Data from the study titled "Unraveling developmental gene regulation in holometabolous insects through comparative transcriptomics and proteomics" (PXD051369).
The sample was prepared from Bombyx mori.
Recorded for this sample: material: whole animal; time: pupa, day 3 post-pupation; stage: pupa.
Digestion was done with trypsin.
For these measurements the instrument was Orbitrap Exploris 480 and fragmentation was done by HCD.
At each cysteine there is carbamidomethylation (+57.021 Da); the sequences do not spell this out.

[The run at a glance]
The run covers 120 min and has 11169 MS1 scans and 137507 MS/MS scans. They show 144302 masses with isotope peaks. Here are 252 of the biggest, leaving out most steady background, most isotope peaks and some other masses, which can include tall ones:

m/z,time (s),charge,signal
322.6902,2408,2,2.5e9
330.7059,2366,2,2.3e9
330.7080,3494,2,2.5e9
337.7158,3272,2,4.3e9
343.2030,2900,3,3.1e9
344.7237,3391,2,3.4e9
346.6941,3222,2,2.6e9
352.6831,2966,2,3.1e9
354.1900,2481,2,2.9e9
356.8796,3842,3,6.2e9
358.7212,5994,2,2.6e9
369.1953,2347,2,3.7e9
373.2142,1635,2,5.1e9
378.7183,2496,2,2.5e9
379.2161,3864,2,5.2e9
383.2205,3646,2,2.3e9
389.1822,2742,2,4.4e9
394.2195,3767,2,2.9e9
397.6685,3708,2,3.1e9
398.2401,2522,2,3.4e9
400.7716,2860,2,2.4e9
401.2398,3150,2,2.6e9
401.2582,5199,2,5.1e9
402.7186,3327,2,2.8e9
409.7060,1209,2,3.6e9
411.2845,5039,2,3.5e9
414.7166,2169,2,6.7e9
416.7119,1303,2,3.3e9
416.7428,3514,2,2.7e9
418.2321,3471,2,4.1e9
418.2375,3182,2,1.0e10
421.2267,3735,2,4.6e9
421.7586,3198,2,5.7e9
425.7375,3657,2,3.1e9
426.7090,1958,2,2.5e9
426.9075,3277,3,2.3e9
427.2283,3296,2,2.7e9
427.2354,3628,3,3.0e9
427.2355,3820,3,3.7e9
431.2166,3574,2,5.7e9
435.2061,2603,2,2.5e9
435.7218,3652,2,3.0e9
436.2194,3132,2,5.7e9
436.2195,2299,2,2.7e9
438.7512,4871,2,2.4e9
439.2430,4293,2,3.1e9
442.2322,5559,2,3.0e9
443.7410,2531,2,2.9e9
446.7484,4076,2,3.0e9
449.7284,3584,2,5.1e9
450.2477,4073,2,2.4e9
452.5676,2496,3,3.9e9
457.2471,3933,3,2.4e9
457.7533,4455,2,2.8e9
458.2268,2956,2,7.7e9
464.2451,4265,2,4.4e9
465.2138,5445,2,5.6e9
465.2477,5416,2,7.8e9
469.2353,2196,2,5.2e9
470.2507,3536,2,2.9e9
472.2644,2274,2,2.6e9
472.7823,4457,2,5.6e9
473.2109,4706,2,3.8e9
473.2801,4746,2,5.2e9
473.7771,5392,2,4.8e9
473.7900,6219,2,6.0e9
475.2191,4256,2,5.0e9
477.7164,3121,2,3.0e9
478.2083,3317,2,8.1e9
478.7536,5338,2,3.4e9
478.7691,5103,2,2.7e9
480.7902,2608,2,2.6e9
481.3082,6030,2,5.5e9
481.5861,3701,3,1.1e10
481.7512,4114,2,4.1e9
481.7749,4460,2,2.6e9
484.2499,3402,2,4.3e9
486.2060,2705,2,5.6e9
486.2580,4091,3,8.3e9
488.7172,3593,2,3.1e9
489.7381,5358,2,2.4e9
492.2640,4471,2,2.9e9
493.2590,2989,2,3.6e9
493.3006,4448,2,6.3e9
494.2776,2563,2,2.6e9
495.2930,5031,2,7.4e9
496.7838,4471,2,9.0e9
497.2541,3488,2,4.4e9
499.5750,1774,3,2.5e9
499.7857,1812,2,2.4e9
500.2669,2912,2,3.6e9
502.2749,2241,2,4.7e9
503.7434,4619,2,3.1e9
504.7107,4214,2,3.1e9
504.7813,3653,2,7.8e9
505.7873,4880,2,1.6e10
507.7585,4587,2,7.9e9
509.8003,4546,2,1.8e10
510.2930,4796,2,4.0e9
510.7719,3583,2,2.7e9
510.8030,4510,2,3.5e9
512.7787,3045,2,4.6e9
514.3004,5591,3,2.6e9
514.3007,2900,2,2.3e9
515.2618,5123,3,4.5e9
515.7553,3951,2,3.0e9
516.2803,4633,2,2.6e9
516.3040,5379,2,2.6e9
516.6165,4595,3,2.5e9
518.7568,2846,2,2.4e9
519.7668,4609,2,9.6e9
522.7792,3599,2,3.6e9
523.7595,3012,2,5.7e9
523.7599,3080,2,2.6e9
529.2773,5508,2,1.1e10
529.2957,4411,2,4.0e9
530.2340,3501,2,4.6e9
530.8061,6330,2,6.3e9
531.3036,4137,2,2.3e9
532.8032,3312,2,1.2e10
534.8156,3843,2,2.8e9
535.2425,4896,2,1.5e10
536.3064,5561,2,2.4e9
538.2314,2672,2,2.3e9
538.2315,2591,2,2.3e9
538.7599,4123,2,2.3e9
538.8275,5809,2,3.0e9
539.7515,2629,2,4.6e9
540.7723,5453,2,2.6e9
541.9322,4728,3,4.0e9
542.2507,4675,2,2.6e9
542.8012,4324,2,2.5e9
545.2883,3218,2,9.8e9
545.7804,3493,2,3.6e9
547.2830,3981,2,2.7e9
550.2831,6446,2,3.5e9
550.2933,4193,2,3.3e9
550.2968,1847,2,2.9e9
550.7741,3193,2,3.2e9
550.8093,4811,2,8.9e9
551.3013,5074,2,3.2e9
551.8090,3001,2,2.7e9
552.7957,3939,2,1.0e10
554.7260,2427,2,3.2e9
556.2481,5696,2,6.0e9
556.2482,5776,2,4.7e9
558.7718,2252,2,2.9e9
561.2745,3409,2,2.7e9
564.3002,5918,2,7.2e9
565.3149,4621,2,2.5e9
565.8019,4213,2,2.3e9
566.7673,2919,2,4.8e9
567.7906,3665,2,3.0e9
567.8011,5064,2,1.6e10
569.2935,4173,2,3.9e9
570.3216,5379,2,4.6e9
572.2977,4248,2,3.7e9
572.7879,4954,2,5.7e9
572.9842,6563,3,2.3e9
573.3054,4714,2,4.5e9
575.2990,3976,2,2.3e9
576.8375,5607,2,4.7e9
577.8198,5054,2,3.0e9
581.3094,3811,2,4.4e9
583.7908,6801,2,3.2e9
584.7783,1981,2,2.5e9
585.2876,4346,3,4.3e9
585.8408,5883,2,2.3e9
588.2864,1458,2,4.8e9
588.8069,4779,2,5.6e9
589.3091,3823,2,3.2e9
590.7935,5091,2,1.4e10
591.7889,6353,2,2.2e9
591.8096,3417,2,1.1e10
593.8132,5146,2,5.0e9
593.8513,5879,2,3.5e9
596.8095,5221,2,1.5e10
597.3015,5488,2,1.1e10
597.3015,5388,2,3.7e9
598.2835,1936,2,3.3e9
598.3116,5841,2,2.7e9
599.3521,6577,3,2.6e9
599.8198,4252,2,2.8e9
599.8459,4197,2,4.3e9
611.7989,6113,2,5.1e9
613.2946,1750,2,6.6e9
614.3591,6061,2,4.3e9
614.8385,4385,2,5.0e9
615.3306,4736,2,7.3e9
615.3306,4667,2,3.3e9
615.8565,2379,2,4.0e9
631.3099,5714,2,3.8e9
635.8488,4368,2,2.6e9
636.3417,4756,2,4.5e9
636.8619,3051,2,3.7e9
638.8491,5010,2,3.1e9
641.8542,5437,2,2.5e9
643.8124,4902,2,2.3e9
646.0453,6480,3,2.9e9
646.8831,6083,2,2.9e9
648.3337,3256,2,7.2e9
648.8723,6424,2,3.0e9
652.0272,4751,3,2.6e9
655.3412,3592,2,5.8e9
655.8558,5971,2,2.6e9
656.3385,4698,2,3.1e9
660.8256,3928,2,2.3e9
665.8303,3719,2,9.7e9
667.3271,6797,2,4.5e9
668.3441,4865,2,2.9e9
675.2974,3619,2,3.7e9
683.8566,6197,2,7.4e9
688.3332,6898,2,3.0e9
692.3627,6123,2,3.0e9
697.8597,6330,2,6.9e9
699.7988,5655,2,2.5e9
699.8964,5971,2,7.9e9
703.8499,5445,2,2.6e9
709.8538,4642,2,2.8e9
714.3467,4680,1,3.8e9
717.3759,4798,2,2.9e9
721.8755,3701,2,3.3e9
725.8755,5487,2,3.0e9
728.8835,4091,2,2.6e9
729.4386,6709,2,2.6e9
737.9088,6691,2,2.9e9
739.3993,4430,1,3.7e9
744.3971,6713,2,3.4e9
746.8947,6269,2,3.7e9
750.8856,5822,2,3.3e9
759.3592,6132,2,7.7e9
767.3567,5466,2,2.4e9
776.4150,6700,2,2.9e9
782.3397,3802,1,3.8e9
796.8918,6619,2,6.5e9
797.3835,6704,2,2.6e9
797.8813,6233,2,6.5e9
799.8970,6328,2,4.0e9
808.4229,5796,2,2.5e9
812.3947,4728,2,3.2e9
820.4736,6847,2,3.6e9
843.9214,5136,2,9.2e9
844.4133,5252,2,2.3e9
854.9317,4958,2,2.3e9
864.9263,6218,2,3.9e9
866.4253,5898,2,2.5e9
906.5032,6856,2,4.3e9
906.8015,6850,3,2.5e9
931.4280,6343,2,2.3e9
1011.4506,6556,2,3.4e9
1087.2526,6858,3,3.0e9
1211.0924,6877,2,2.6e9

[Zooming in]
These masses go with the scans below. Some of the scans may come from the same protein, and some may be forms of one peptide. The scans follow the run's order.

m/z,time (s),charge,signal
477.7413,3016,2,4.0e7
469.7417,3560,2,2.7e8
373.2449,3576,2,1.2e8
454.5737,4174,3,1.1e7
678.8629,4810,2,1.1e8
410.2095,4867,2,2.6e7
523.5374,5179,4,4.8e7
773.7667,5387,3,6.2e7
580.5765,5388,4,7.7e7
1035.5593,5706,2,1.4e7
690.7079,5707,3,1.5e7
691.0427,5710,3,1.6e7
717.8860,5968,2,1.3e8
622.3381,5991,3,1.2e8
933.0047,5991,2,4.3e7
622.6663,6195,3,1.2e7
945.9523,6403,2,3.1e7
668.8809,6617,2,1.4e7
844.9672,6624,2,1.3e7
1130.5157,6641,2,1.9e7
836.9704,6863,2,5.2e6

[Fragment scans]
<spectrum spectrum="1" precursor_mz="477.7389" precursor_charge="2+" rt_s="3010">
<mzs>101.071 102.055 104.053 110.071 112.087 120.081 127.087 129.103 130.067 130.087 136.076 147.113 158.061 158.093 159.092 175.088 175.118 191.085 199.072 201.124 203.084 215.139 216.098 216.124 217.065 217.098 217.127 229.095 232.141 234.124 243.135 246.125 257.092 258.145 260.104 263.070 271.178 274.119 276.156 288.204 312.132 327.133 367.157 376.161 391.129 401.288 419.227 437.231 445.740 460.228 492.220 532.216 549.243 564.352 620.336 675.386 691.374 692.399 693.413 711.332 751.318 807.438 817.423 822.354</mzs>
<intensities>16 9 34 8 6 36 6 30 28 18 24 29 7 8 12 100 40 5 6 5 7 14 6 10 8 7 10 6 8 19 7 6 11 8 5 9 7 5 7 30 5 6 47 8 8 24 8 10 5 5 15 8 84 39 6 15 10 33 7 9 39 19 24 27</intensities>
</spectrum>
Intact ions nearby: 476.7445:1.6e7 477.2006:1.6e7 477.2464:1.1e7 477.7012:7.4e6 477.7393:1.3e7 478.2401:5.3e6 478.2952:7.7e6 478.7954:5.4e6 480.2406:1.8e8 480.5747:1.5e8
Peak labels: y(1) = 175.118 | y(2) = 288.204 | y(3) = 401.288 | y(4) = 564.352 | y(6) = 807.438 | b(2) = 263.070 | b(3) = 391.129 | y(1)-NH3 = 158.093 | y(2)-NH3 = 271.178 | y(5)-NH3 = 675.386 | b(2)-CH4SO = 199.072 | b(3)-CH4SO = 327.133 | precursor-CH4SO++ = 445.740 | imm(Q) = 101.071 | imm(M) = 104.053 | imm(R-NH3) = 112.087 | imm(Y) = 136.076
Match: M(ox)DQYILR, probability 99%
Source protein: Ommochrome-binding protein (A0A8R1WIS7)

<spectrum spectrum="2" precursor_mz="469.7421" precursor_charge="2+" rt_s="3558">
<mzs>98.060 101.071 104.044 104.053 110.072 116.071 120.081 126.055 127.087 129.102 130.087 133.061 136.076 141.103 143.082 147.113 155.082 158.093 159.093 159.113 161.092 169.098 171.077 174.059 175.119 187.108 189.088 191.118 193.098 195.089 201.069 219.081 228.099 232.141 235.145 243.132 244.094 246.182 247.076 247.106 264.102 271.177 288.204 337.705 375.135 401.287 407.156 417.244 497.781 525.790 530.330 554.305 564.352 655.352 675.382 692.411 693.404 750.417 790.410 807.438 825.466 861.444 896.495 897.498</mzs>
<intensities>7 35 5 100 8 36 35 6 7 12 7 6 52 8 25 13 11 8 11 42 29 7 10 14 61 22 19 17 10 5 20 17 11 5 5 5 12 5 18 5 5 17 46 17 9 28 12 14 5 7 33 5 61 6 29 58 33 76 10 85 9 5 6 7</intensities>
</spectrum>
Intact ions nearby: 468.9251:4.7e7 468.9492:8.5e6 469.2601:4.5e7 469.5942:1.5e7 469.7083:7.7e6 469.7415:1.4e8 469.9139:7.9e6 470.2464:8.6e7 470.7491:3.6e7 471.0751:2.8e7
Relative to scan 1, the neutral mass is about 15.99 Da lighter. The peaks in common include scan 1's y(1), y(2), y(3), y(4) and y(6). Moved by the same mass: scan 1's b(2) to 247.076, b(3) to 375.135.
Peak labels: y(1) = 175.119 | y(2) = 288.204 | y(3) = 401.287 | y(4) = 564.352 | y(5) = 692.411 | y(6) = 807.438 | b(2) = 247.076 | b(3) = 375.135 | y(1)-NH3 = 158.093 | y(2)-NH3 = 271.177 | y(5)-NH3 = 675.382 | y(6)-NH3 = 790.410 | a(2) = 219.081 | internal-DQ = 244.094 | internal-DQY = 407.156 | imm(Q) = 101.071 | imm(M) = 104.053 | imm(Y) = 136.076
Match: MDQYILR, probability 99%
Source protein: Ommochrome-binding protein (A0A8R1WIS7)
Another precursor seems to contribute: SVAPGPAGLTEHLR, 3+, precursor 468.93. Ions: b(2) = 187.108 | y(4) = 554.305 | y(5) = 655.352 | b(9) = 750.417 | y(7) = 825.466 | y(8) = 896.495

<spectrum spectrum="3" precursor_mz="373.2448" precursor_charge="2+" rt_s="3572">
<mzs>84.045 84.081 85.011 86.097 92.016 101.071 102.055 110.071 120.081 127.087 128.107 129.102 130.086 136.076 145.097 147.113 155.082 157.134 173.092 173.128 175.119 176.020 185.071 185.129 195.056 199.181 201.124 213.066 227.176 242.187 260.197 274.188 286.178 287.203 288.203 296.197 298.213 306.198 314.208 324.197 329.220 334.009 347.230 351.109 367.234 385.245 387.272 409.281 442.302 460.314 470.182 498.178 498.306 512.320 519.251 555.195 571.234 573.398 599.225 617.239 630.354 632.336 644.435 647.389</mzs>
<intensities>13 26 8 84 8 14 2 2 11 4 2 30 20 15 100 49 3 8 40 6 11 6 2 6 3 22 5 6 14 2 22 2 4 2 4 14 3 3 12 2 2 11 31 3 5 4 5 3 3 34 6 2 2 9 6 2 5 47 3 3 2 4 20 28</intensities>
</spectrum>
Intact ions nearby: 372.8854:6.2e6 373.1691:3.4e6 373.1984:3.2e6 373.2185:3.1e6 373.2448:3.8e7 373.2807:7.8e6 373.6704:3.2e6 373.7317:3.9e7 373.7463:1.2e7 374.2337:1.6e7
Peak labels: y(1) = 147.113 | y(2) = 260.197 | y(3) = 347.230 | y(4) = 460.314 | y(5) = 573.398 | y(5)++ = 287.203 | y(6) = 644.435 | b(2) = 173.092 | b(3) = 286.178 | y(1)-H2O = 129.102 | y(1)-NH3 = 130.086 | y(2)-H2O = 242.187 | y(3)-H2O = 329.220 | y(4)-H2O = 442.302 | y(6)-NH3++ = 314.208 | b(2)-H2O = 155.082 | a(2) = 145.097 | internal-AI-CO = 157.134 | internal-LS-CO = 173.128 | internal-AI = 185.129 | internal-IL-CO = 199.181 | internal-LS = 201.124 | internal-IL = 227.176 | internal-AIL = 298.213 | internal-AILS = 385.245 | imm(K-NH3) = 84.081 | imm(L/I) = 86.097
Match: TAILSIK, probability 80%; else TALLSLK, probability 15%
The sequence fits with Ile and with Leu.
Source protein: Ommochrome-binding protein (A0A8R1WIS7)

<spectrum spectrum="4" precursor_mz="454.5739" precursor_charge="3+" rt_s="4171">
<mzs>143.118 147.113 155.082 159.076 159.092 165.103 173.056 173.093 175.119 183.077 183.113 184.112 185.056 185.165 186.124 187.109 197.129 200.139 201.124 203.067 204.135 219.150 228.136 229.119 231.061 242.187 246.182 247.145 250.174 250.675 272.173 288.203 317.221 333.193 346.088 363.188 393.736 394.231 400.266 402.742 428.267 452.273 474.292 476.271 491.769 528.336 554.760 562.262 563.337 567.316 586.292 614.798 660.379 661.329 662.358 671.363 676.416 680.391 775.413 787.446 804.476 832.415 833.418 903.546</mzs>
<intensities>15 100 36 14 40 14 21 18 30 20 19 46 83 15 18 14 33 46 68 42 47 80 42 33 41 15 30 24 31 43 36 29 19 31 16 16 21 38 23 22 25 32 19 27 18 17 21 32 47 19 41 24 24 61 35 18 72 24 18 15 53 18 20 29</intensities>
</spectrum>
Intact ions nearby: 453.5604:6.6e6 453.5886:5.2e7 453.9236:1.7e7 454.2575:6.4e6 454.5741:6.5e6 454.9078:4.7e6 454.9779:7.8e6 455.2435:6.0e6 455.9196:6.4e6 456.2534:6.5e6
Peak labels: y(1) = 175.119 | y(2) = 272.173 | y(3) = 400.266 | y(4) = 563.337 | y(5) = 676.416 | y(6) = 804.476 | y(6)++ = 402.742 | y(7) = 903.546 | y(7)++ = 452.273 | b(2) = 231.061 | b(3) = 346.088 | y(6)-NH3 = 787.446 | y(6)-NH3++ = 394.231 | a(2) = 203.067
Match: DDDIVQLYKPR, probability 99%
Source protein: Ommochrome-binding protein (A0A8R1WIS7)

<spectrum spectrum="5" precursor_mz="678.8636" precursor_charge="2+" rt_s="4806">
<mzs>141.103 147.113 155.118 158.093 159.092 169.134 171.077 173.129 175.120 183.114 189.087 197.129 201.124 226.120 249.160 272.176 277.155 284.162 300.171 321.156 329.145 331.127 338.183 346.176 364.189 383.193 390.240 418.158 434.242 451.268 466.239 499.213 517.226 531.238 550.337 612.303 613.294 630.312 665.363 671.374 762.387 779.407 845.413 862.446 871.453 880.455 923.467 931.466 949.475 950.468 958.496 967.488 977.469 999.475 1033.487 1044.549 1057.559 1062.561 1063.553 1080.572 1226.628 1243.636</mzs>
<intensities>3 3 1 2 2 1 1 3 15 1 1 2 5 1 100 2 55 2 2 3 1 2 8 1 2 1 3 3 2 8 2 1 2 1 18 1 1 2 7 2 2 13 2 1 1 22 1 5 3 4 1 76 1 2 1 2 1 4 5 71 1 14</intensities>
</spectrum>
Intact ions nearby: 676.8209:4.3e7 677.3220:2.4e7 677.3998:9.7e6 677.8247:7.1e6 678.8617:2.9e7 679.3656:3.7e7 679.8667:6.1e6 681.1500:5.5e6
Peak labels: y(1) = 175.120 | y(2) = 338.183 | y(3) = 451.268 | y(4) = 550.337 | y(5) = 665.363 | y(6) = 779.407 | y(7) = 880.455 | y(8) = 967.488 | y(9) = 1080.572 | y(10) = 1243.636 | b(2) = 277.155 | b(3) = 390.240 | y(1)-NH3 = 158.093 | y(2)-NH3 = 321.156 | y(3)-NH3 = 434.242 | y(6)-NH3 = 762.387 | y(7)-H2O = 862.446 | y(8)-H2O = 949.475 | y(8)-NH3 = 950.468 | y(9)-H2O = 1062.561 | y(9)-NH3 = 1063.553 | a(2) = 249.160 | internal-ST-H2O = 171.077 | internal-LS-CO = 173.129 | internal-LS-H2O = 183.114 | internal-ST = 189.087 | internal-LS = 201.124 | internal-NDV = 329.145 | internal-TND = 331.127 | internal-YLS-H2O = 346.176 | internal-YLS = 364.189 | internal-STND = 418.158
Match: IYLSTNDVIYR, probability 99%
Source protein: Ommochrome-binding protein (A0A8R1WIS7)

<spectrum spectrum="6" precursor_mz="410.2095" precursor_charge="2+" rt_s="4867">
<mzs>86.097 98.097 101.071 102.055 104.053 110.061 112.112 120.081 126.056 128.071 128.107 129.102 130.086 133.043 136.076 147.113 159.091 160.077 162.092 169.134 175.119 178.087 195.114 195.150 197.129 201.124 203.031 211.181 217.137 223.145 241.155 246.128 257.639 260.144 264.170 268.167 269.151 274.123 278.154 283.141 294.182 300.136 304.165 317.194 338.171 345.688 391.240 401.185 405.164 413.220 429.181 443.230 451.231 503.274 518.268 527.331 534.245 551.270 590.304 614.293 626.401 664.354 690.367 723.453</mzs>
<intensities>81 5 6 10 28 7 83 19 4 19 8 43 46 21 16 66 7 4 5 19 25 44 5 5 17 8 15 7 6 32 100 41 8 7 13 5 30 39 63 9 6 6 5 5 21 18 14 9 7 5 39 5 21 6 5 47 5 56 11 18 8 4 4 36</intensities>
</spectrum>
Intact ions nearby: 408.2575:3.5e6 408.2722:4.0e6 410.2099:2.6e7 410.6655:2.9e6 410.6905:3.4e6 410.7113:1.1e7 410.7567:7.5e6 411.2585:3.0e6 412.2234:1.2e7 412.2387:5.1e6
Peak labels: y(1) = 147.113 | y(2) = 278.154 | y(3) = 391.240 | b(3) = 300.136 | b(4) = 429.181 | y(1)-H2O = 129.102 | y(1)-NH3 = 130.086 | y(2)-H2O = 260.144 | a(4) = 401.185 | imm(L/I) = 86.097 | imm(E) = 102.055 | imm(M) = 104.053
Match: MPAELMK, probability 75%; else ENQGLMK, probability 10%; else none of these, probability 15%
The fragments do not clearly separate these candidates.
Source protein: Peptidase S1 domain-containing protein (A0A8R1WI35), if the peptide is right

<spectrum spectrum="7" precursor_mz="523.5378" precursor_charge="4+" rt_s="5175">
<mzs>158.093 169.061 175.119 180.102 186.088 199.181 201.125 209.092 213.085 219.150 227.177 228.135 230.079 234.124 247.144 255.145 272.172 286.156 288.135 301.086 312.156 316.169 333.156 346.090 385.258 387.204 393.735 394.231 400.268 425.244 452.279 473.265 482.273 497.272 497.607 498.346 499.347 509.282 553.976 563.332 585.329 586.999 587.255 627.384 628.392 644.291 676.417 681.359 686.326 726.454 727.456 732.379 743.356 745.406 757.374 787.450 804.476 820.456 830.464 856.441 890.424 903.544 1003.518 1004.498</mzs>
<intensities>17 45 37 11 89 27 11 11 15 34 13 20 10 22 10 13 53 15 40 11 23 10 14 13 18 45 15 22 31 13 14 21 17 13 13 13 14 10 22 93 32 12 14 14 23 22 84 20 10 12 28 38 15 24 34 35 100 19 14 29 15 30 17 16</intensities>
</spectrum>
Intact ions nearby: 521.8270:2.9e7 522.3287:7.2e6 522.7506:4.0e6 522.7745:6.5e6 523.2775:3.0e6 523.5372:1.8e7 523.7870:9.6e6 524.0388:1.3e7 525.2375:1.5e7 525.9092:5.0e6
Relative to scan 4, the neutral mass is about 729.42 Da heavier. Recurring here: that scan's y(1), y(2), y(3), y(4), y(5), y(6), y(7) and y(7)++.
Peak labels: y(1) = 175.119 | y(2) = 272.172 | y(3) = 400.268 | y(4) = 563.332 | y(5) = 676.417 | y(6) = 804.476 | y(7) = 903.544 | y(7)++ = 452.279 | y(11)++ = 681.359 | y(12)++ = 745.406 | y(12)+++ = 497.272 | y(14)++ = 830.464 | y(14)+++ = 553.976 | y(15)+++ = 586.999 | b(2) = 186.088 | b(3) = 333.156 | y(2)-NH3 = 255.145 | y(6)-NH3 = 787.450 | y(6)-NH3++ = 394.231 | b(2)-NH3 = 169.061 | a(2) = 158.093 | internal-FV-CO = 219.150 | internal-VQ = 228.135 | internal-FV = 247.144 | internal-DDD = 346.090 | y(12)+++ iso1 = 497.607
Match: ANFVGLKDDDIVQLYKPR, probability 99%
Source protein: Ommochrome-binding protein (A0A8R1WIS7)

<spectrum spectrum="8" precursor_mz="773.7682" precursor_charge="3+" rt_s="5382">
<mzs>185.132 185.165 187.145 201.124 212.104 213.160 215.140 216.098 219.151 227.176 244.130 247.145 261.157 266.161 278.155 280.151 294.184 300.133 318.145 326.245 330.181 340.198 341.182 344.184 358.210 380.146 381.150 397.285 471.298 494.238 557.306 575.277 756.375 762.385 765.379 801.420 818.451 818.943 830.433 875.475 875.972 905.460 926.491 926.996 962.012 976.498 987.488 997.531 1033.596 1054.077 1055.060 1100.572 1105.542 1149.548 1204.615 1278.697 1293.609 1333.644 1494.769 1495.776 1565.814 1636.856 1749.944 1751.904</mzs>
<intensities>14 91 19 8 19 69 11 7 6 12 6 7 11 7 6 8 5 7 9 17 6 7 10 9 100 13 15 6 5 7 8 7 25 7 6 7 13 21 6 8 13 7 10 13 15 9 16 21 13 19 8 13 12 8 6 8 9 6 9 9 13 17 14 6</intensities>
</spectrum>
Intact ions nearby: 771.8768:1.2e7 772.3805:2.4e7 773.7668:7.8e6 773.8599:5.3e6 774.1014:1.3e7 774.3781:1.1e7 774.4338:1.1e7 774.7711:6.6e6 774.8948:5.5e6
Peak labels: y(2) = 261.157 | y(3) = 358.210 | y(4) = 471.298 | y(15)++ = 875.972 | y(16)++ = 926.491 | y(17)++ = 962.012 | y(18)++ = 997.531 | y(19)++ = 1054.077 | b(2) = 213.160 | b(3) = 326.245 | b(4) = 397.285 | b(15)++ = 818.451 | b(16) = 1749.944 | b(16)++ = 875.475 | y(2)-NH3 = 244.130 | y(3)-H2O = 340.198 | y(3)-NH3 = 341.182 | a(2) = 185.165 | internal-PN = 212.104 | internal-IL = 227.176 | y(16)++ iso1 = 926.996
Match: VILAATDGLYHLRPDNVIPNK, probability 99%
Source protein: Ommochrome-binding protein (A0A8R1WIS7)

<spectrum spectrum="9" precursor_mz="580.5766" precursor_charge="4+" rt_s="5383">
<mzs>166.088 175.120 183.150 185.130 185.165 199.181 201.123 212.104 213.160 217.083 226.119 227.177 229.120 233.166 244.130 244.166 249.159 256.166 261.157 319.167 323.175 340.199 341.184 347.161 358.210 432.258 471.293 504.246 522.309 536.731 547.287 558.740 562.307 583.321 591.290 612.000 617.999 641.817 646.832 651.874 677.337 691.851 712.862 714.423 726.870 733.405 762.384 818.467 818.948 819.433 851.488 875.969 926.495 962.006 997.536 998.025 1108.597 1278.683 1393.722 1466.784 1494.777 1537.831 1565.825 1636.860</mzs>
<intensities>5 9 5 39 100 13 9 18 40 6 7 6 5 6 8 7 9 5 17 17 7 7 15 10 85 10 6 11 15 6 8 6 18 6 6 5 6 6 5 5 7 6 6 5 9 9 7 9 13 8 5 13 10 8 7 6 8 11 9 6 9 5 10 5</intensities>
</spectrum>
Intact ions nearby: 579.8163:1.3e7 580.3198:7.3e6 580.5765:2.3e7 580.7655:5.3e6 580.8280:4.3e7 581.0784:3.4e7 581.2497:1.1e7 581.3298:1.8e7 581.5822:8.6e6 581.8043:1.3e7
Same neutral mass as scan 8, at another charge and at about the same time. The peaks in common include that scan's b(2), y(2), y(3), y(4), y(15)++, y(16)++, y(17)++ and y(18)++.
Peak labels: y(2) = 261.157 | y(3) = 358.210 | y(4) = 471.293 | y(11)++ = 651.874 | y(12)++ = 733.405 | y(14)++ = 818.467 | y(15)++ = 875.969 | y(16)++ = 926.495 | y(16)+++ = 617.999 | y(17)++ = 962.006 | y(18)++ = 997.536 | b(2) = 213.160 | y(2)-NH3 = 244.130 | y(3)-H2O = 340.199 | y(3)-NH3 = 341.184 | a(2) = 185.165 | internal-LA = 185.130 | internal-IL-CO = 199.181 | internal-PN = 212.104 | internal-TD = 217.083 | internal-IL = 227.177 | internal-LAA = 256.166
Match: VILAATDGLYHLRPDNVIPNK, probability 99%
Source protein: Ommochrome-binding protein (A0A8R1WIS7)

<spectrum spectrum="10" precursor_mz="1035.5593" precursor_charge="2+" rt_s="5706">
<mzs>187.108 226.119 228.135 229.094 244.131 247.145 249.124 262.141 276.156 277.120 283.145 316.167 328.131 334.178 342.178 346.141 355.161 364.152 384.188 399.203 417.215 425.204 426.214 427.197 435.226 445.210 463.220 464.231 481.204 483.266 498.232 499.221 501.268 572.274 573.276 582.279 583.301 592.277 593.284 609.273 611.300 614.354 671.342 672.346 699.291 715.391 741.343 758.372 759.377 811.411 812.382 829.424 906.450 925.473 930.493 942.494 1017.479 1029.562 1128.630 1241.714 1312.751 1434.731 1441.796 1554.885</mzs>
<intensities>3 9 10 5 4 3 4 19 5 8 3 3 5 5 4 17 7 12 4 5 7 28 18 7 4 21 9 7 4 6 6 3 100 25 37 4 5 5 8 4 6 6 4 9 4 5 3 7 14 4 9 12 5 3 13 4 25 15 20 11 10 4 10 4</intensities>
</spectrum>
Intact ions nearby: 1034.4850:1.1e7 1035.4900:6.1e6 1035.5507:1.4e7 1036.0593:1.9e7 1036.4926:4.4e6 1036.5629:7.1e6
Peak labels: y(2) = 276.156 | y(4) = 501.268 | y(5) = 614.354 | y(8) = 930.493 | y(9) = 1029.562 | y(10) = 1128.630 | y(11) = 1241.714 | y(12) = 1312.751 | y(13) = 1441.796 | y(14) = 1554.885 | b(2) = 228.135 | b(3) = 342.178 | b(7) = 758.372 | b(9) = 942.494 | b(5)-H2O = 498.232 | b(5)-NH3 = 499.221 | b(7)-NH3 = 741.343 | b(8)-NH3 = 812.382 | b(9)-NH3 = 925.473 | internal-PQE = 355.161
Match: INNSSLEAIVVTNTIPQEK, probability 99%
Source protein: ribose-phosphate diphosphokinase (733021, Q1HPL4)

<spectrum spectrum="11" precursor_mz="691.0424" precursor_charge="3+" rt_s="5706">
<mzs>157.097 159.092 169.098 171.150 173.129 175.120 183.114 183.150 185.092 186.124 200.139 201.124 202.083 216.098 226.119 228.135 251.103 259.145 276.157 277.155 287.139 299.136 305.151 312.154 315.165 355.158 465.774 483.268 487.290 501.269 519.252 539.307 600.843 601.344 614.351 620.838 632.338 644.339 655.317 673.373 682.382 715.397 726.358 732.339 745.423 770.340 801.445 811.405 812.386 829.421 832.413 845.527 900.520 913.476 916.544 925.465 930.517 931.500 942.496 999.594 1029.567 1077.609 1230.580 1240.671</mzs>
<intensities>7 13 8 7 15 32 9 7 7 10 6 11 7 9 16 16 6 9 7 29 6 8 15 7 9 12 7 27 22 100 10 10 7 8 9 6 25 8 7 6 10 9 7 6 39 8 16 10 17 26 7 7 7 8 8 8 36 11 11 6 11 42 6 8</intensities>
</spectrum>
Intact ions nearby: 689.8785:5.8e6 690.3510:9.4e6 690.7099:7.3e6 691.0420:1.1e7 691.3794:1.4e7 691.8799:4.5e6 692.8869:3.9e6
Peak labels: y(2) = 276.157 | y(4) = 501.269 | y(5) = 614.351 | y(6) = 715.397 | y(9) = 1029.567 | b(2) = 228.135 | b(8) = 829.421 | b(9) = 942.496 | y(8)-NH3 = 913.476 | b(8)-H2O = 811.405 | b(8)-NH3 = 812.386 | b(9)-NH3 = 925.465 | a(2) = 200.139 | internal-VTN = 315.165
Match: INNSSLEAIVVTNTIPQEK selected as M+1, probability 90%
Source protein: ribose-phosphate diphosphokinase (733021, Q1HPL4)

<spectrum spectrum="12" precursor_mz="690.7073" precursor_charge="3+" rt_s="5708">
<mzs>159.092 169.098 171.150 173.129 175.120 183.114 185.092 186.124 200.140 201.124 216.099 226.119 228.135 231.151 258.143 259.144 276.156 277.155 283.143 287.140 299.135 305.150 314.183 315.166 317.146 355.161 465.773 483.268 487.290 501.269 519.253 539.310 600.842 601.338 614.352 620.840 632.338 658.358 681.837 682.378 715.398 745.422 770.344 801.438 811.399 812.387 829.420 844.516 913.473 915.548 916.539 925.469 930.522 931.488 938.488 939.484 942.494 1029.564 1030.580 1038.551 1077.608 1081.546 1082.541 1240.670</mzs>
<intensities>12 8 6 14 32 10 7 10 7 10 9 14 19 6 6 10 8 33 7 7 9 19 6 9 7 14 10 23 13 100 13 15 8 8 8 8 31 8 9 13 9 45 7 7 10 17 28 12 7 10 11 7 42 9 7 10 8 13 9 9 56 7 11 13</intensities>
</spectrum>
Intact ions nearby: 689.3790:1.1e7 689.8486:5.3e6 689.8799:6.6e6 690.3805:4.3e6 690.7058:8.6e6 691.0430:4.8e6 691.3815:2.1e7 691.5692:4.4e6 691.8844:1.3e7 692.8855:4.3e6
The same neutral mass as scan 10, in a different charge state and at about the same time. Shared peaks include scan 10's b(2), b(9), y(2), y(4), y(5) and y(9).
Peak labels: y(2) = 276.156 | y(4) = 501.269 | y(5) = 614.352 | y(6) = 715.398 | y(9) = 1029.564 | b(2) = 228.135 | b(9) = 942.494 | y(2)-H2O = 258.143 | y(8)-NH3 = 913.473 | b(8)-H2O = 811.399 | b(8)-NH3 = 812.387 | b(9)-NH3 = 925.469 | a(2) = 200.140 | a(3) = 314.183 | internal-TNT-H2O = 299.135 | internal-VTN = 315.166 | internal-TNT = 317.146 | internal-PQE = 355.161
Match: INNSSLEAIVVTNTIPQEK, probability 90%
Source protein: ribose-phosphate diphosphokinase (733021, Q1HPL4)

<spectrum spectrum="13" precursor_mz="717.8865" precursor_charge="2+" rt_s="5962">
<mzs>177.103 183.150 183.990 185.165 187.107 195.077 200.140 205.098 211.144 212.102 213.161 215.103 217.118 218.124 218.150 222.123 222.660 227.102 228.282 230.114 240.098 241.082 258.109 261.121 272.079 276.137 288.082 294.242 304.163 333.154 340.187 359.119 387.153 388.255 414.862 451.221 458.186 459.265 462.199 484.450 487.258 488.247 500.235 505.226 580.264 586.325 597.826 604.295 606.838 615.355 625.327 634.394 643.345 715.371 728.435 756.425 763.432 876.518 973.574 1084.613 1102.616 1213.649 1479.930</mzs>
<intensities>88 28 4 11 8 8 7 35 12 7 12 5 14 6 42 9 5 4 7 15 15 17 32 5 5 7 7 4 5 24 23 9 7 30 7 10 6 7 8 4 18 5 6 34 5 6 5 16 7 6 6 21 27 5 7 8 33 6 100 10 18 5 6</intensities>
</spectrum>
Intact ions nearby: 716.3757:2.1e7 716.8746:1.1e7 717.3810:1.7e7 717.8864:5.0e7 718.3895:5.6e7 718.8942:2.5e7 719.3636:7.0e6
Peak labels: y(2) = 218.150 | y(4) = 388.255 | y(6) = 634.394 | y(7) = 763.432 | y(8) = 876.518 | y(9) = 973.574 | y(10) = 1102.616 | b(2) = 205.098 | b(3) = 333.154 | b(4) = 462.199 | y(2)-H2O = 200.140 | y(10)-H2O = 1084.613 | y(11)-NH3 = 1213.649 | y(11)-H2O++ = 606.838 | a(2) = 177.103 | internal-PI-CO = 183.150 | internal-PI = 211.144 | internal-EP = 227.102 | internal-QE-CO = 230.114 | internal-QE-H2O = 240.098 | internal-QE = 258.109 | internal-EPI = 340.187 | internal-PIEF = 487.258 | internal-PIEFV = 586.325 | internal-PIEFVG = 643.345
Match: GFQEPIEFVGIAK, probability 99%
Source protein: Ommochrome-binding protein (A0A8R1WIS7)

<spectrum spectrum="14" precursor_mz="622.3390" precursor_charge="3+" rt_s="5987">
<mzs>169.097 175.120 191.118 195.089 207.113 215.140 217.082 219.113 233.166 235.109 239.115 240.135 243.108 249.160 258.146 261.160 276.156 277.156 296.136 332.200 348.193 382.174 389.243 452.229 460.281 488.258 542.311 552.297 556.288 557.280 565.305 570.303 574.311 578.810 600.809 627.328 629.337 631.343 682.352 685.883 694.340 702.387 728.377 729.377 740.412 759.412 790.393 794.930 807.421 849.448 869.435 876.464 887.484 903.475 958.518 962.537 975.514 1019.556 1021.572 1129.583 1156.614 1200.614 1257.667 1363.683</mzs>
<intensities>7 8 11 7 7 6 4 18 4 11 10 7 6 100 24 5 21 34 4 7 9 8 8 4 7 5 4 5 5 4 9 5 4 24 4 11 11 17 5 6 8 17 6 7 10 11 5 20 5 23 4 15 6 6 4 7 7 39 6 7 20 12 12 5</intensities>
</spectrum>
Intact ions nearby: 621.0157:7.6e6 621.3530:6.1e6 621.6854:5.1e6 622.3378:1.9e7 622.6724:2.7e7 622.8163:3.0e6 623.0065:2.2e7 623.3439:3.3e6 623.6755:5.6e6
Peak labels: y(2) = 276.156 | y(3) = 389.243 | y(4) = 460.281 | y(6) = 631.343 | y(7) = 702.387 | y(8) = 849.448 | y(9) = 962.537 | y(10) = 1019.556 | y(11) = 1156.614 | y(11)++ = 578.810 | y(12) = 1257.667 | y(12)++ = 629.337 | y(13)++ = 685.883 | y(14)++ = 759.412 | y(15)++ = 794.930 | y(16)++ = 876.464 | b(2) = 277.156 | b(3) = 348.193 | b(8) = 903.475 | y(2)-H2O = 258.146 | y(11)-NH3++ = 570.303 | a(2) = 249.160 | internal-AF-CO = 191.118 | internal-HG = 195.089 | internal-YA-CO = 207.113 | internal-LT = 215.140 | internal-AF = 219.113 | internal-FL-CO = 233.166 | internal-YA = 235.109 | internal-TH = 239.115 | internal-AGN = 243.108 | internal-FL = 261.160 | internal-THG = 296.136 | internal-AFL = 332.200
Match: IYAFLTHGIFAGNAIEK, probability 99%
Source protein: ribose-phosphate diphosphokinase (733021, Q1HPL4)

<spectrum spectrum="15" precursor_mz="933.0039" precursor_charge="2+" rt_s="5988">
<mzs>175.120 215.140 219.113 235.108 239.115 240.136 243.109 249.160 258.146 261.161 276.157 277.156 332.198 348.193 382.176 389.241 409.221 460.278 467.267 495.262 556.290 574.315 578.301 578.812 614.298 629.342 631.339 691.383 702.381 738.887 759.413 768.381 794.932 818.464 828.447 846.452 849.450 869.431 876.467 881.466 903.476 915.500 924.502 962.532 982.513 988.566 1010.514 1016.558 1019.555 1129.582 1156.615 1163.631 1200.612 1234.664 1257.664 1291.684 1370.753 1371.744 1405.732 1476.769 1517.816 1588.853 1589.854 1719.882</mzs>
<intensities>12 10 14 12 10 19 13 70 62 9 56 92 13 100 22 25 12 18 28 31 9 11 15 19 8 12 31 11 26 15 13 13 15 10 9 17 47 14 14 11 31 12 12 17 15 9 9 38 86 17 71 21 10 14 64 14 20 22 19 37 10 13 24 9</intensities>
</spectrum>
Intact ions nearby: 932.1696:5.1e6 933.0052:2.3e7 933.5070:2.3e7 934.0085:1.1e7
Same neutral mass as scan 14, at another charge and at about the same time. Recurring here: scan 14's y(10), y(11), y(11)++, y(12), y(12)++, y(14)++, y(15)++ and y(16)++.
Peak labels: y(2) = 276.157 | y(3) = 389.241 | y(4) = 460.278 | y(6) = 631.339 | y(7) = 702.381 | y(8) = 849.450 | y(9) = 962.532 | y(10) = 1019.555 | y(11) = 1156.615 | y(11)++ = 578.812 | y(12) = 1257.664 | y(12)++ = 629.342 | y(13) = 1370.753 | y(14) = 1517.816 | y(14)++ = 759.413 | y(15) = 1588.853 | y(15)++ = 794.932 | y(16)++ = 876.467 | b(2) = 277.156 | b(3) = 348.193 | b(4) = 495.262 | b(7) = 846.452 | b(8) = 903.476 | b(9) = 1016.558 | b(10) = 1163.631 | b(11) = 1234.664 | b(12) = 1291.684 | b(13) = 1405.732 | b(14) = 1476.769 | b(14)++ = 738.887 | b(15) = 1589.854 | y(2)-H2O = 258.146 | b(6)-H2O = 691.383 | b(7)-H2O = 828.447 | a(2) = 249.160 | a(4) = 467.267 | a(7) = 818.464 | a(9) = 988.566 | internal-LT = 215.140 | internal-AF = 219.113 | internal-YA = 235.108 | internal-TH = 239.115 | internal-AGN = 243.109 | internal-FL = 261.161 | internal-AFL = 332.198 | internal-YAF = 382.176 | internal-LTHG = 409.221
Match: IYAFLTHGIFAGNAIEK, probability 99%
Source protein: ribose-phosphate diphosphokinase (733021, Q1HPL4)

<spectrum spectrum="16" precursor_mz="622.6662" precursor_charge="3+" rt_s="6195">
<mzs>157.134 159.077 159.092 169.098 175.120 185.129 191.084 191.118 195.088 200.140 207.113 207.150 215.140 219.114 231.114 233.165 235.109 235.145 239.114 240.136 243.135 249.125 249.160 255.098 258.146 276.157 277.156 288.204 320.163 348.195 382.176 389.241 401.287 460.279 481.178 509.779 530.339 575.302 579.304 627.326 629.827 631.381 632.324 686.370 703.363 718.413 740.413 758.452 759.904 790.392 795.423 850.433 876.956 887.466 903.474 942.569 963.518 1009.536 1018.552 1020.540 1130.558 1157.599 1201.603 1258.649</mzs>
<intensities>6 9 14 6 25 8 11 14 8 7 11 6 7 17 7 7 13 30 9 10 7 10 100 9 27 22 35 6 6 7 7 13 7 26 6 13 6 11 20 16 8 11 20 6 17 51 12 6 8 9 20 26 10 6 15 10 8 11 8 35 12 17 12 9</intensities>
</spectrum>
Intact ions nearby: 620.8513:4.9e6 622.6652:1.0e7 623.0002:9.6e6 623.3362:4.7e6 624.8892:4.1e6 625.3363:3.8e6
Relative to scan 14, this peptide measures about 0.98 Da heavier. The peaks in common include that scan's b(2), b(3), b(8), y(2), y(3) and y(4). Shifted by that mass: scan 14's y(6) to 632.324, y(7) to 703.363, y(8) to 850.433, y(9) to 963.518, y(10) to 1020.540.
Peak labels: y(2) = 276.157 | y(3) = 389.241 | y(4) = 460.279 | y(5) = 575.302 | y(6) = 632.324 | y(7) = 703.363 | y(8) = 850.433 | y(9) = 963.518 | y(10) = 1020.540 | y(11) = 1157.599 | y(11)++ = 579.304 | y(12) = 1258.649 | y(12)++ = 629.827 | y(13)++ = 686.370 | y(14)++ = 759.904 | y(15)++ = 795.423 | y(16)++ = 876.956 | b(2) = 277.156 | b(3) = 348.195 | b(8) = 903.474 | y(2)-H2O = 258.146 | a(2) = 249.160 | internal-AI-CO = 157.134 | internal-AI = 185.129 | internal-AF-CO = 191.118 | internal-HG = 195.088 | internal-YA-CO = 207.113 | internal-LT = 215.140 | internal-AF = 219.114 | internal-YA = 235.109 | internal-TH = 239.114 | internal-IE = 243.135 | internal-YAF = 382.176
Match: IYAFLTHGIFAGN(deam)AIEK, probability 99%
Source protein: ribose-phosphate diphosphokinase (733021, Q1HPL4)

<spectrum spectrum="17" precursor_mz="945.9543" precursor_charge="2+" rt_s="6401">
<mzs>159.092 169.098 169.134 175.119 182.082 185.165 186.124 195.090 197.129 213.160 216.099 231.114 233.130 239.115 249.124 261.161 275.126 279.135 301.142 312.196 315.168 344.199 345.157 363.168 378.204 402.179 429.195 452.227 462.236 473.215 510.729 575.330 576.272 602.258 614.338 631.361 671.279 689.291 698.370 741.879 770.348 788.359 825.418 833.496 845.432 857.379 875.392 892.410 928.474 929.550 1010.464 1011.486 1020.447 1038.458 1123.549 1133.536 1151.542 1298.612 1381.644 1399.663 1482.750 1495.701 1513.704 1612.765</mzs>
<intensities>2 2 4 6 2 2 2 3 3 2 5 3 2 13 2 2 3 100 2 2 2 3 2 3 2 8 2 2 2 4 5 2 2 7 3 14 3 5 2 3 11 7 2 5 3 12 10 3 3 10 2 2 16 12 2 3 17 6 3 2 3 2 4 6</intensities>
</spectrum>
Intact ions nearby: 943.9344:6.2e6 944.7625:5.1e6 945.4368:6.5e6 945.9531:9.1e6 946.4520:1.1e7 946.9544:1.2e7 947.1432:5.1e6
Peak labels: y(1) = 182.082 | y(2) = 279.135 | y(3) = 378.204 | b(2) = 239.115 | b(3) = 402.179 | b(4) = 473.215 | b(5) = 602.258 | b(6) = 689.291 | b(7) = 788.359 | b(8) = 875.392 | b(9) = 1038.458 | b(10) = 1151.542 | b(10)++ = 576.272 | b(11) = 1298.612 | b(12) = 1399.663 | b(13) = 1513.704 | b(14) = 1612.765 | b(6)-H2O = 671.279 | b(7)-H2O = 770.348 | b(8)-H2O = 857.379 | b(8)-H2O++ = 429.195 | b(9)-H2O = 1020.447 | b(9)-H2O++ = 510.729 | b(10)-H2O = 1133.536 | b(12)-H2O = 1381.644 | b(13)-H2O = 1495.701 | a(9) = 1010.464 | a(10) = 1123.549 | internal-VP-CO = 169.134 | internal-VP = 197.129 | internal-TN = 216.099 | internal-FT-H2O = 231.114 | internal-FT = 249.124 | internal-LF = 261.161 | internal-TNV = 315.168 | internal-FTN-H2O = 345.157 | internal-FTN = 363.168 | internal-FTNV = 462.236
Match: THYAESVSYLFTNVPY, probability 99%
Source protein: ribose-phosphate diphosphokinase (733021, Q1HPL4)

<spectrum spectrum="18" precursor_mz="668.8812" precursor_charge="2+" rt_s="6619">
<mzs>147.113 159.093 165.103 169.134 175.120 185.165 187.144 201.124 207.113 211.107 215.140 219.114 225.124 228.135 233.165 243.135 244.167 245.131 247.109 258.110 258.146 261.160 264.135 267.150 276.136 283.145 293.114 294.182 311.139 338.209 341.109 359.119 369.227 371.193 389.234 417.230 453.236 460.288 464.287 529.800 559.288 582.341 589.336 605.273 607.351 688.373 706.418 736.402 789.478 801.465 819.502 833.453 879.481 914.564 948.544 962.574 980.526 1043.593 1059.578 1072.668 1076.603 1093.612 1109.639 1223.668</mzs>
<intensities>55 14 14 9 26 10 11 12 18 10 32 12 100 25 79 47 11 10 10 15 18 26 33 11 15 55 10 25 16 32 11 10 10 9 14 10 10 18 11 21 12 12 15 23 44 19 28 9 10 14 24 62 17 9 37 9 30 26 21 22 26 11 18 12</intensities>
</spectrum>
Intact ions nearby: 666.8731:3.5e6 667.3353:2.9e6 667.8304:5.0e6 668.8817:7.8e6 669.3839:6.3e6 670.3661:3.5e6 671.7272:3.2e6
Peak labels: y(1) = 147.113 | y(5) = 607.351 | y(6) = 706.418 | y(7) = 819.502 | y(8) = 948.544 | y(9) = 1076.603 | y(10) = 1223.668 | b(2) = 261.160 | y(2)-H2O = 258.146 | y(5)-H2O = 589.336 | y(9)-NH3 = 1059.578 | y(9)-H2O++ = 529.800 | b(9)-H2O = 1043.593 | a(2) = 233.165 | internal-QEL = 371.193
Match: IFQELVFALEK, probability 99%
Source protein: DNA primase (A0A8R2LYG4)

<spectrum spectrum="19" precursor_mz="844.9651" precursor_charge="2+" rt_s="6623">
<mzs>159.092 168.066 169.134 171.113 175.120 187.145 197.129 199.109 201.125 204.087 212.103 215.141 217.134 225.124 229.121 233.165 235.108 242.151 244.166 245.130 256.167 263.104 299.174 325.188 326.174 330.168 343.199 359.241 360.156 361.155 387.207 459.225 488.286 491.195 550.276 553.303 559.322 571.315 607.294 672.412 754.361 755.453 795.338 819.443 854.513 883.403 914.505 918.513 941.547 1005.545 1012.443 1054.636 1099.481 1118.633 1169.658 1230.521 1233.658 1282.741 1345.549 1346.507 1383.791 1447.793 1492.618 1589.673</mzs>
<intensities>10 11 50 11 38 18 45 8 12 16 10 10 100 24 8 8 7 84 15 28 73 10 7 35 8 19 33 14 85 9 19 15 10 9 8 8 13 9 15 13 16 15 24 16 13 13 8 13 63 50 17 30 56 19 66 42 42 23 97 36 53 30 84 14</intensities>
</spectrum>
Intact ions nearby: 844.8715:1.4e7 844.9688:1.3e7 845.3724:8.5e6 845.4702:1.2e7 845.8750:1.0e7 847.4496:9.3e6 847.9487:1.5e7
Peak labels: y(1) = 175.120 | y(3) = 359.241 | y(4) = 488.286 | y(5) = 559.322 | y(6) = 672.412 | y(7) = 819.443 | y(8) = 918.513 | y(9) = 1005.545 | y(10) = 1118.633 | y(11) = 1233.658 | y(13) = 1447.793 | b(2) = 242.151 | b(3) = 343.199 | b(5) = 571.315 | y(8)-CH4SO = 854.513 | y(9)-CH4SO = 941.547 | y(10)-CH4SO = 1054.636 | y(11)-CH4SO = 1169.658 | y(12)-CH4SO = 1282.741 | y(13)-CH4SO = 1383.791 | b(2)-NH3 = 225.124 | b(3)-H2O = 325.188 | b(3)-NH3 = 326.174 | b(5)-H2O = 553.303 | internal-TID = 330.168
Match: LQTIDISVM(ox)LAEAIR, probability 99%
Source protein: ribose-phosphate diphosphokinase (733021, Q1HPL4)

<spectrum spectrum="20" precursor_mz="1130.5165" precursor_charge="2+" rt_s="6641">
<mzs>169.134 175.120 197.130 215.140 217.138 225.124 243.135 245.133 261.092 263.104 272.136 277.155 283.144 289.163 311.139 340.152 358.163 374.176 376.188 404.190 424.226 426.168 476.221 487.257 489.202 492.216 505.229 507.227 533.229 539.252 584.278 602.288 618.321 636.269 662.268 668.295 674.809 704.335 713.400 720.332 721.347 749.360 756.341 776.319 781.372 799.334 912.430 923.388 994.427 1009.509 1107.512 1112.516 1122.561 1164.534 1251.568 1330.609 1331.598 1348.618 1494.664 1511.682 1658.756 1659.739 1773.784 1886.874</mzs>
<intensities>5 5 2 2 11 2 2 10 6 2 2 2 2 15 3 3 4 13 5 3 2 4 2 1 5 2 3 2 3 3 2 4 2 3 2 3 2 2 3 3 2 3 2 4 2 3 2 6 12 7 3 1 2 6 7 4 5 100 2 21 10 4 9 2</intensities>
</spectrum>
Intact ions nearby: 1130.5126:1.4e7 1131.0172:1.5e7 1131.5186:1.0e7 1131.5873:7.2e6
Peak labels: y(1) = 175.120 | y(2) = 289.163 | y(3) = 404.190 | y(4) = 533.229 | y(6) = 776.319 | y(7) = 923.388 | y(8) = 994.427 | y(9) = 1107.512 | y(10) = 1164.534 | y(11) = 1251.568 | y(12) = 1348.618 | y(12)++ = 674.809 | y(13) = 1511.682 | y(13)++ = 756.341 | y(14) = 1658.756 | y(15) = 1773.784 | y(16) = 1886.874 | b(2) = 245.133 | b(3) = 374.176 | b(4) = 487.257 | b(5) = 602.288 | b(6) = 749.360 | b(7) = 912.430 | y(2)-NH3 = 272.136 | y(12)-H2O = 1330.609 | y(12)-NH3 = 1331.598 | y(13)-NH3 = 1494.664 | b(5)-H2O = 584.278 | a(2) = 217.138 | internal-EL-CO = 215.140 | internal-EL-H2O = 225.124 | internal-EL = 243.135 | internal-ME = 261.092 | internal-DF = 263.104 | internal-FY-CO = 283.144 | internal-FY = 311.139 | internal-ELD-H2O = 340.152 | internal-ELD = 358.163 | internal-LDF = 376.188 | internal-DFY = 426.168 | internal-MELD = 489.202 | internal-ELDF = 505.229 | internal-LDFY = 539.252
Match: LMELDFYPSGIAFNEEDNR, probability 99%
Source protein: Ommochrome-binding protein (A0A8R1WIS7)

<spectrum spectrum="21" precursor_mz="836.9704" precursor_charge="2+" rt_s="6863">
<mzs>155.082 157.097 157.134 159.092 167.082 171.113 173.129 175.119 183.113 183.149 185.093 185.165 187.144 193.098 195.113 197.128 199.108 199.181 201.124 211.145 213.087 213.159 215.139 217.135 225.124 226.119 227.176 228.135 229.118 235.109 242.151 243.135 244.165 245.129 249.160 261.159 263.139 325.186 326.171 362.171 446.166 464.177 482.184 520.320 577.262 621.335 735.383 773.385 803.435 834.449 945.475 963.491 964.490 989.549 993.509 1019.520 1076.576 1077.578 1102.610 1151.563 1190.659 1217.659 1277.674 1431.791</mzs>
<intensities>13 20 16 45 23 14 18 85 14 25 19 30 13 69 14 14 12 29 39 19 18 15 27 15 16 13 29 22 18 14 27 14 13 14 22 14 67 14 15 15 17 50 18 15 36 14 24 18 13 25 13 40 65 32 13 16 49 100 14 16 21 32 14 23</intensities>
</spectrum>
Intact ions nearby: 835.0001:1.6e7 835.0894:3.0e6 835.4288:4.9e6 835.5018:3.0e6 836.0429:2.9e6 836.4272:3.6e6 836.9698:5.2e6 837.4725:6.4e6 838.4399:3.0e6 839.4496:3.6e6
Against scan 19, the neutral mass is about 15.99 Da lighter. Recurring here: that scan's b(2) and y(1). Shifted by that mass: scan 19's y(9) to 989.549, y(11) to 1217.659, y(13) to 1431.791.
Peak labels: y(1) = 175.119 | y(9) = 989.549 | y(11) = 1217.659 | y(13) = 1431.791 | b(2) = 242.151 | b(2)-NH3 = 225.124 | b(3)-H2O = 325.186 | b(3)-NH3 = 326.171
Match: LQTIDISVMLAEAIR, probability 90%
Source protein: ribose-phosphate diphosphokinase (733021, Q1HPL4)

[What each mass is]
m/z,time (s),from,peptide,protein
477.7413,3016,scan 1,M(ox)DQYILR,Ommochrome-binding protein (A0A8R1WIS7)
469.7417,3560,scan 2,MDQYILR,Ommochrome-binding protein (A0A8R1WIS7)
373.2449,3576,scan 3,TAILSIK (I or L uncertain),Ommochrome-binding protein (A0A8R1WIS7)
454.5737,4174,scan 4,DDDIVQLYKPR,Ommochrome-binding protein (A0A8R1WIS7)
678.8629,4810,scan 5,IYLSTNDVIYR,Ommochrome-binding protein (A0A8R1WIS7)
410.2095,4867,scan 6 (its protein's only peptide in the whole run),MPAELMK (uncertain),"Peptidase S1 domain-containing protein (A0A8R1WI35), if the peptide is right (rests on one peptide)"
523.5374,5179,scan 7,ANFVGLKDDDIVQLYKPR,Ommochrome-binding protein (A0A8R1WIS7)
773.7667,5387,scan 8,VILAATDGLYHLRPDNVIPNK,Ommochrome-binding protein (A0A8R1WIS7)
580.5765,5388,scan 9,VILAATDGLYHLRPDNVIPNK,Ommochrome-binding protein (A0A8R1WIS7)
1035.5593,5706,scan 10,INNSSLEAIVVTNTIPQEK,ribose-phosphate diphosphokinase (Q1HPL4)
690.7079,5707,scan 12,INNSSLEAIVVTNTIPQEK,ribose-phosphate diphosphokinase (Q1HPL4)
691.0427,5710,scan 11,INNSSLEAIVVTNTIPQEK selected as M+1,ribose-phosphate diphosphokinase (Q1HPL4)
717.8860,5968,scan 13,GFQEPIEFVGIAK,Ommochrome-binding protein (A0A8R1WIS7)
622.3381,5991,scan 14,IYAFLTHGIFAGNAIEK,ribose-phosphate diphosphokinase (Q1HPL4)
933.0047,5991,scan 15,IYAFLTHGIFAGNAIEK,ribose-phosphate diphosphokinase (Q1HPL4)
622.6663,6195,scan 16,IYAFLTHGIFAGN(deam)AIEK,ribose-phosphate diphosphokinase (Q1HPL4)
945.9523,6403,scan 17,THYAESVSYLFTNVPY,ribose-phosphate diphosphokinase (Q1HPL4)
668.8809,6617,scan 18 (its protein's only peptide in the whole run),IFQELVFALEK,DNA primase (A0A8R2LYG4) (rests on one peptide)
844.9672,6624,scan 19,LQTIDISVM(ox)LAEAIR,ribose-phosphate diphosphokinase (Q1HPL4)
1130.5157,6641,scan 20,LMELDFYPSGIAFNEEDNR,Ommochrome-binding protein (A0A8R1WIS7)
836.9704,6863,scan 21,LQTIDISVMLAEAIR,ribose-phosphate diphosphokinase (Q1HPL4)

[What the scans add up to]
- Scans 1, 2, 3, 4, 5, 7, 8, 9, 13 and 20: 8 peptides of Ommochrome-binding protein (A0A8R1WIS7). These scans cover residues 30-36, 70-76, 117-134, 194-206 and 220-270 of its 279 residues.
- Scans 10, 11, 12, 14, 15, 16, 17, 19 and 21: 4 peptides of ribose-phosphate diphosphokinase (733021, Q1HPL4). These scans cover residues 268-303, 311-325 and 327-342 of its 342 residues.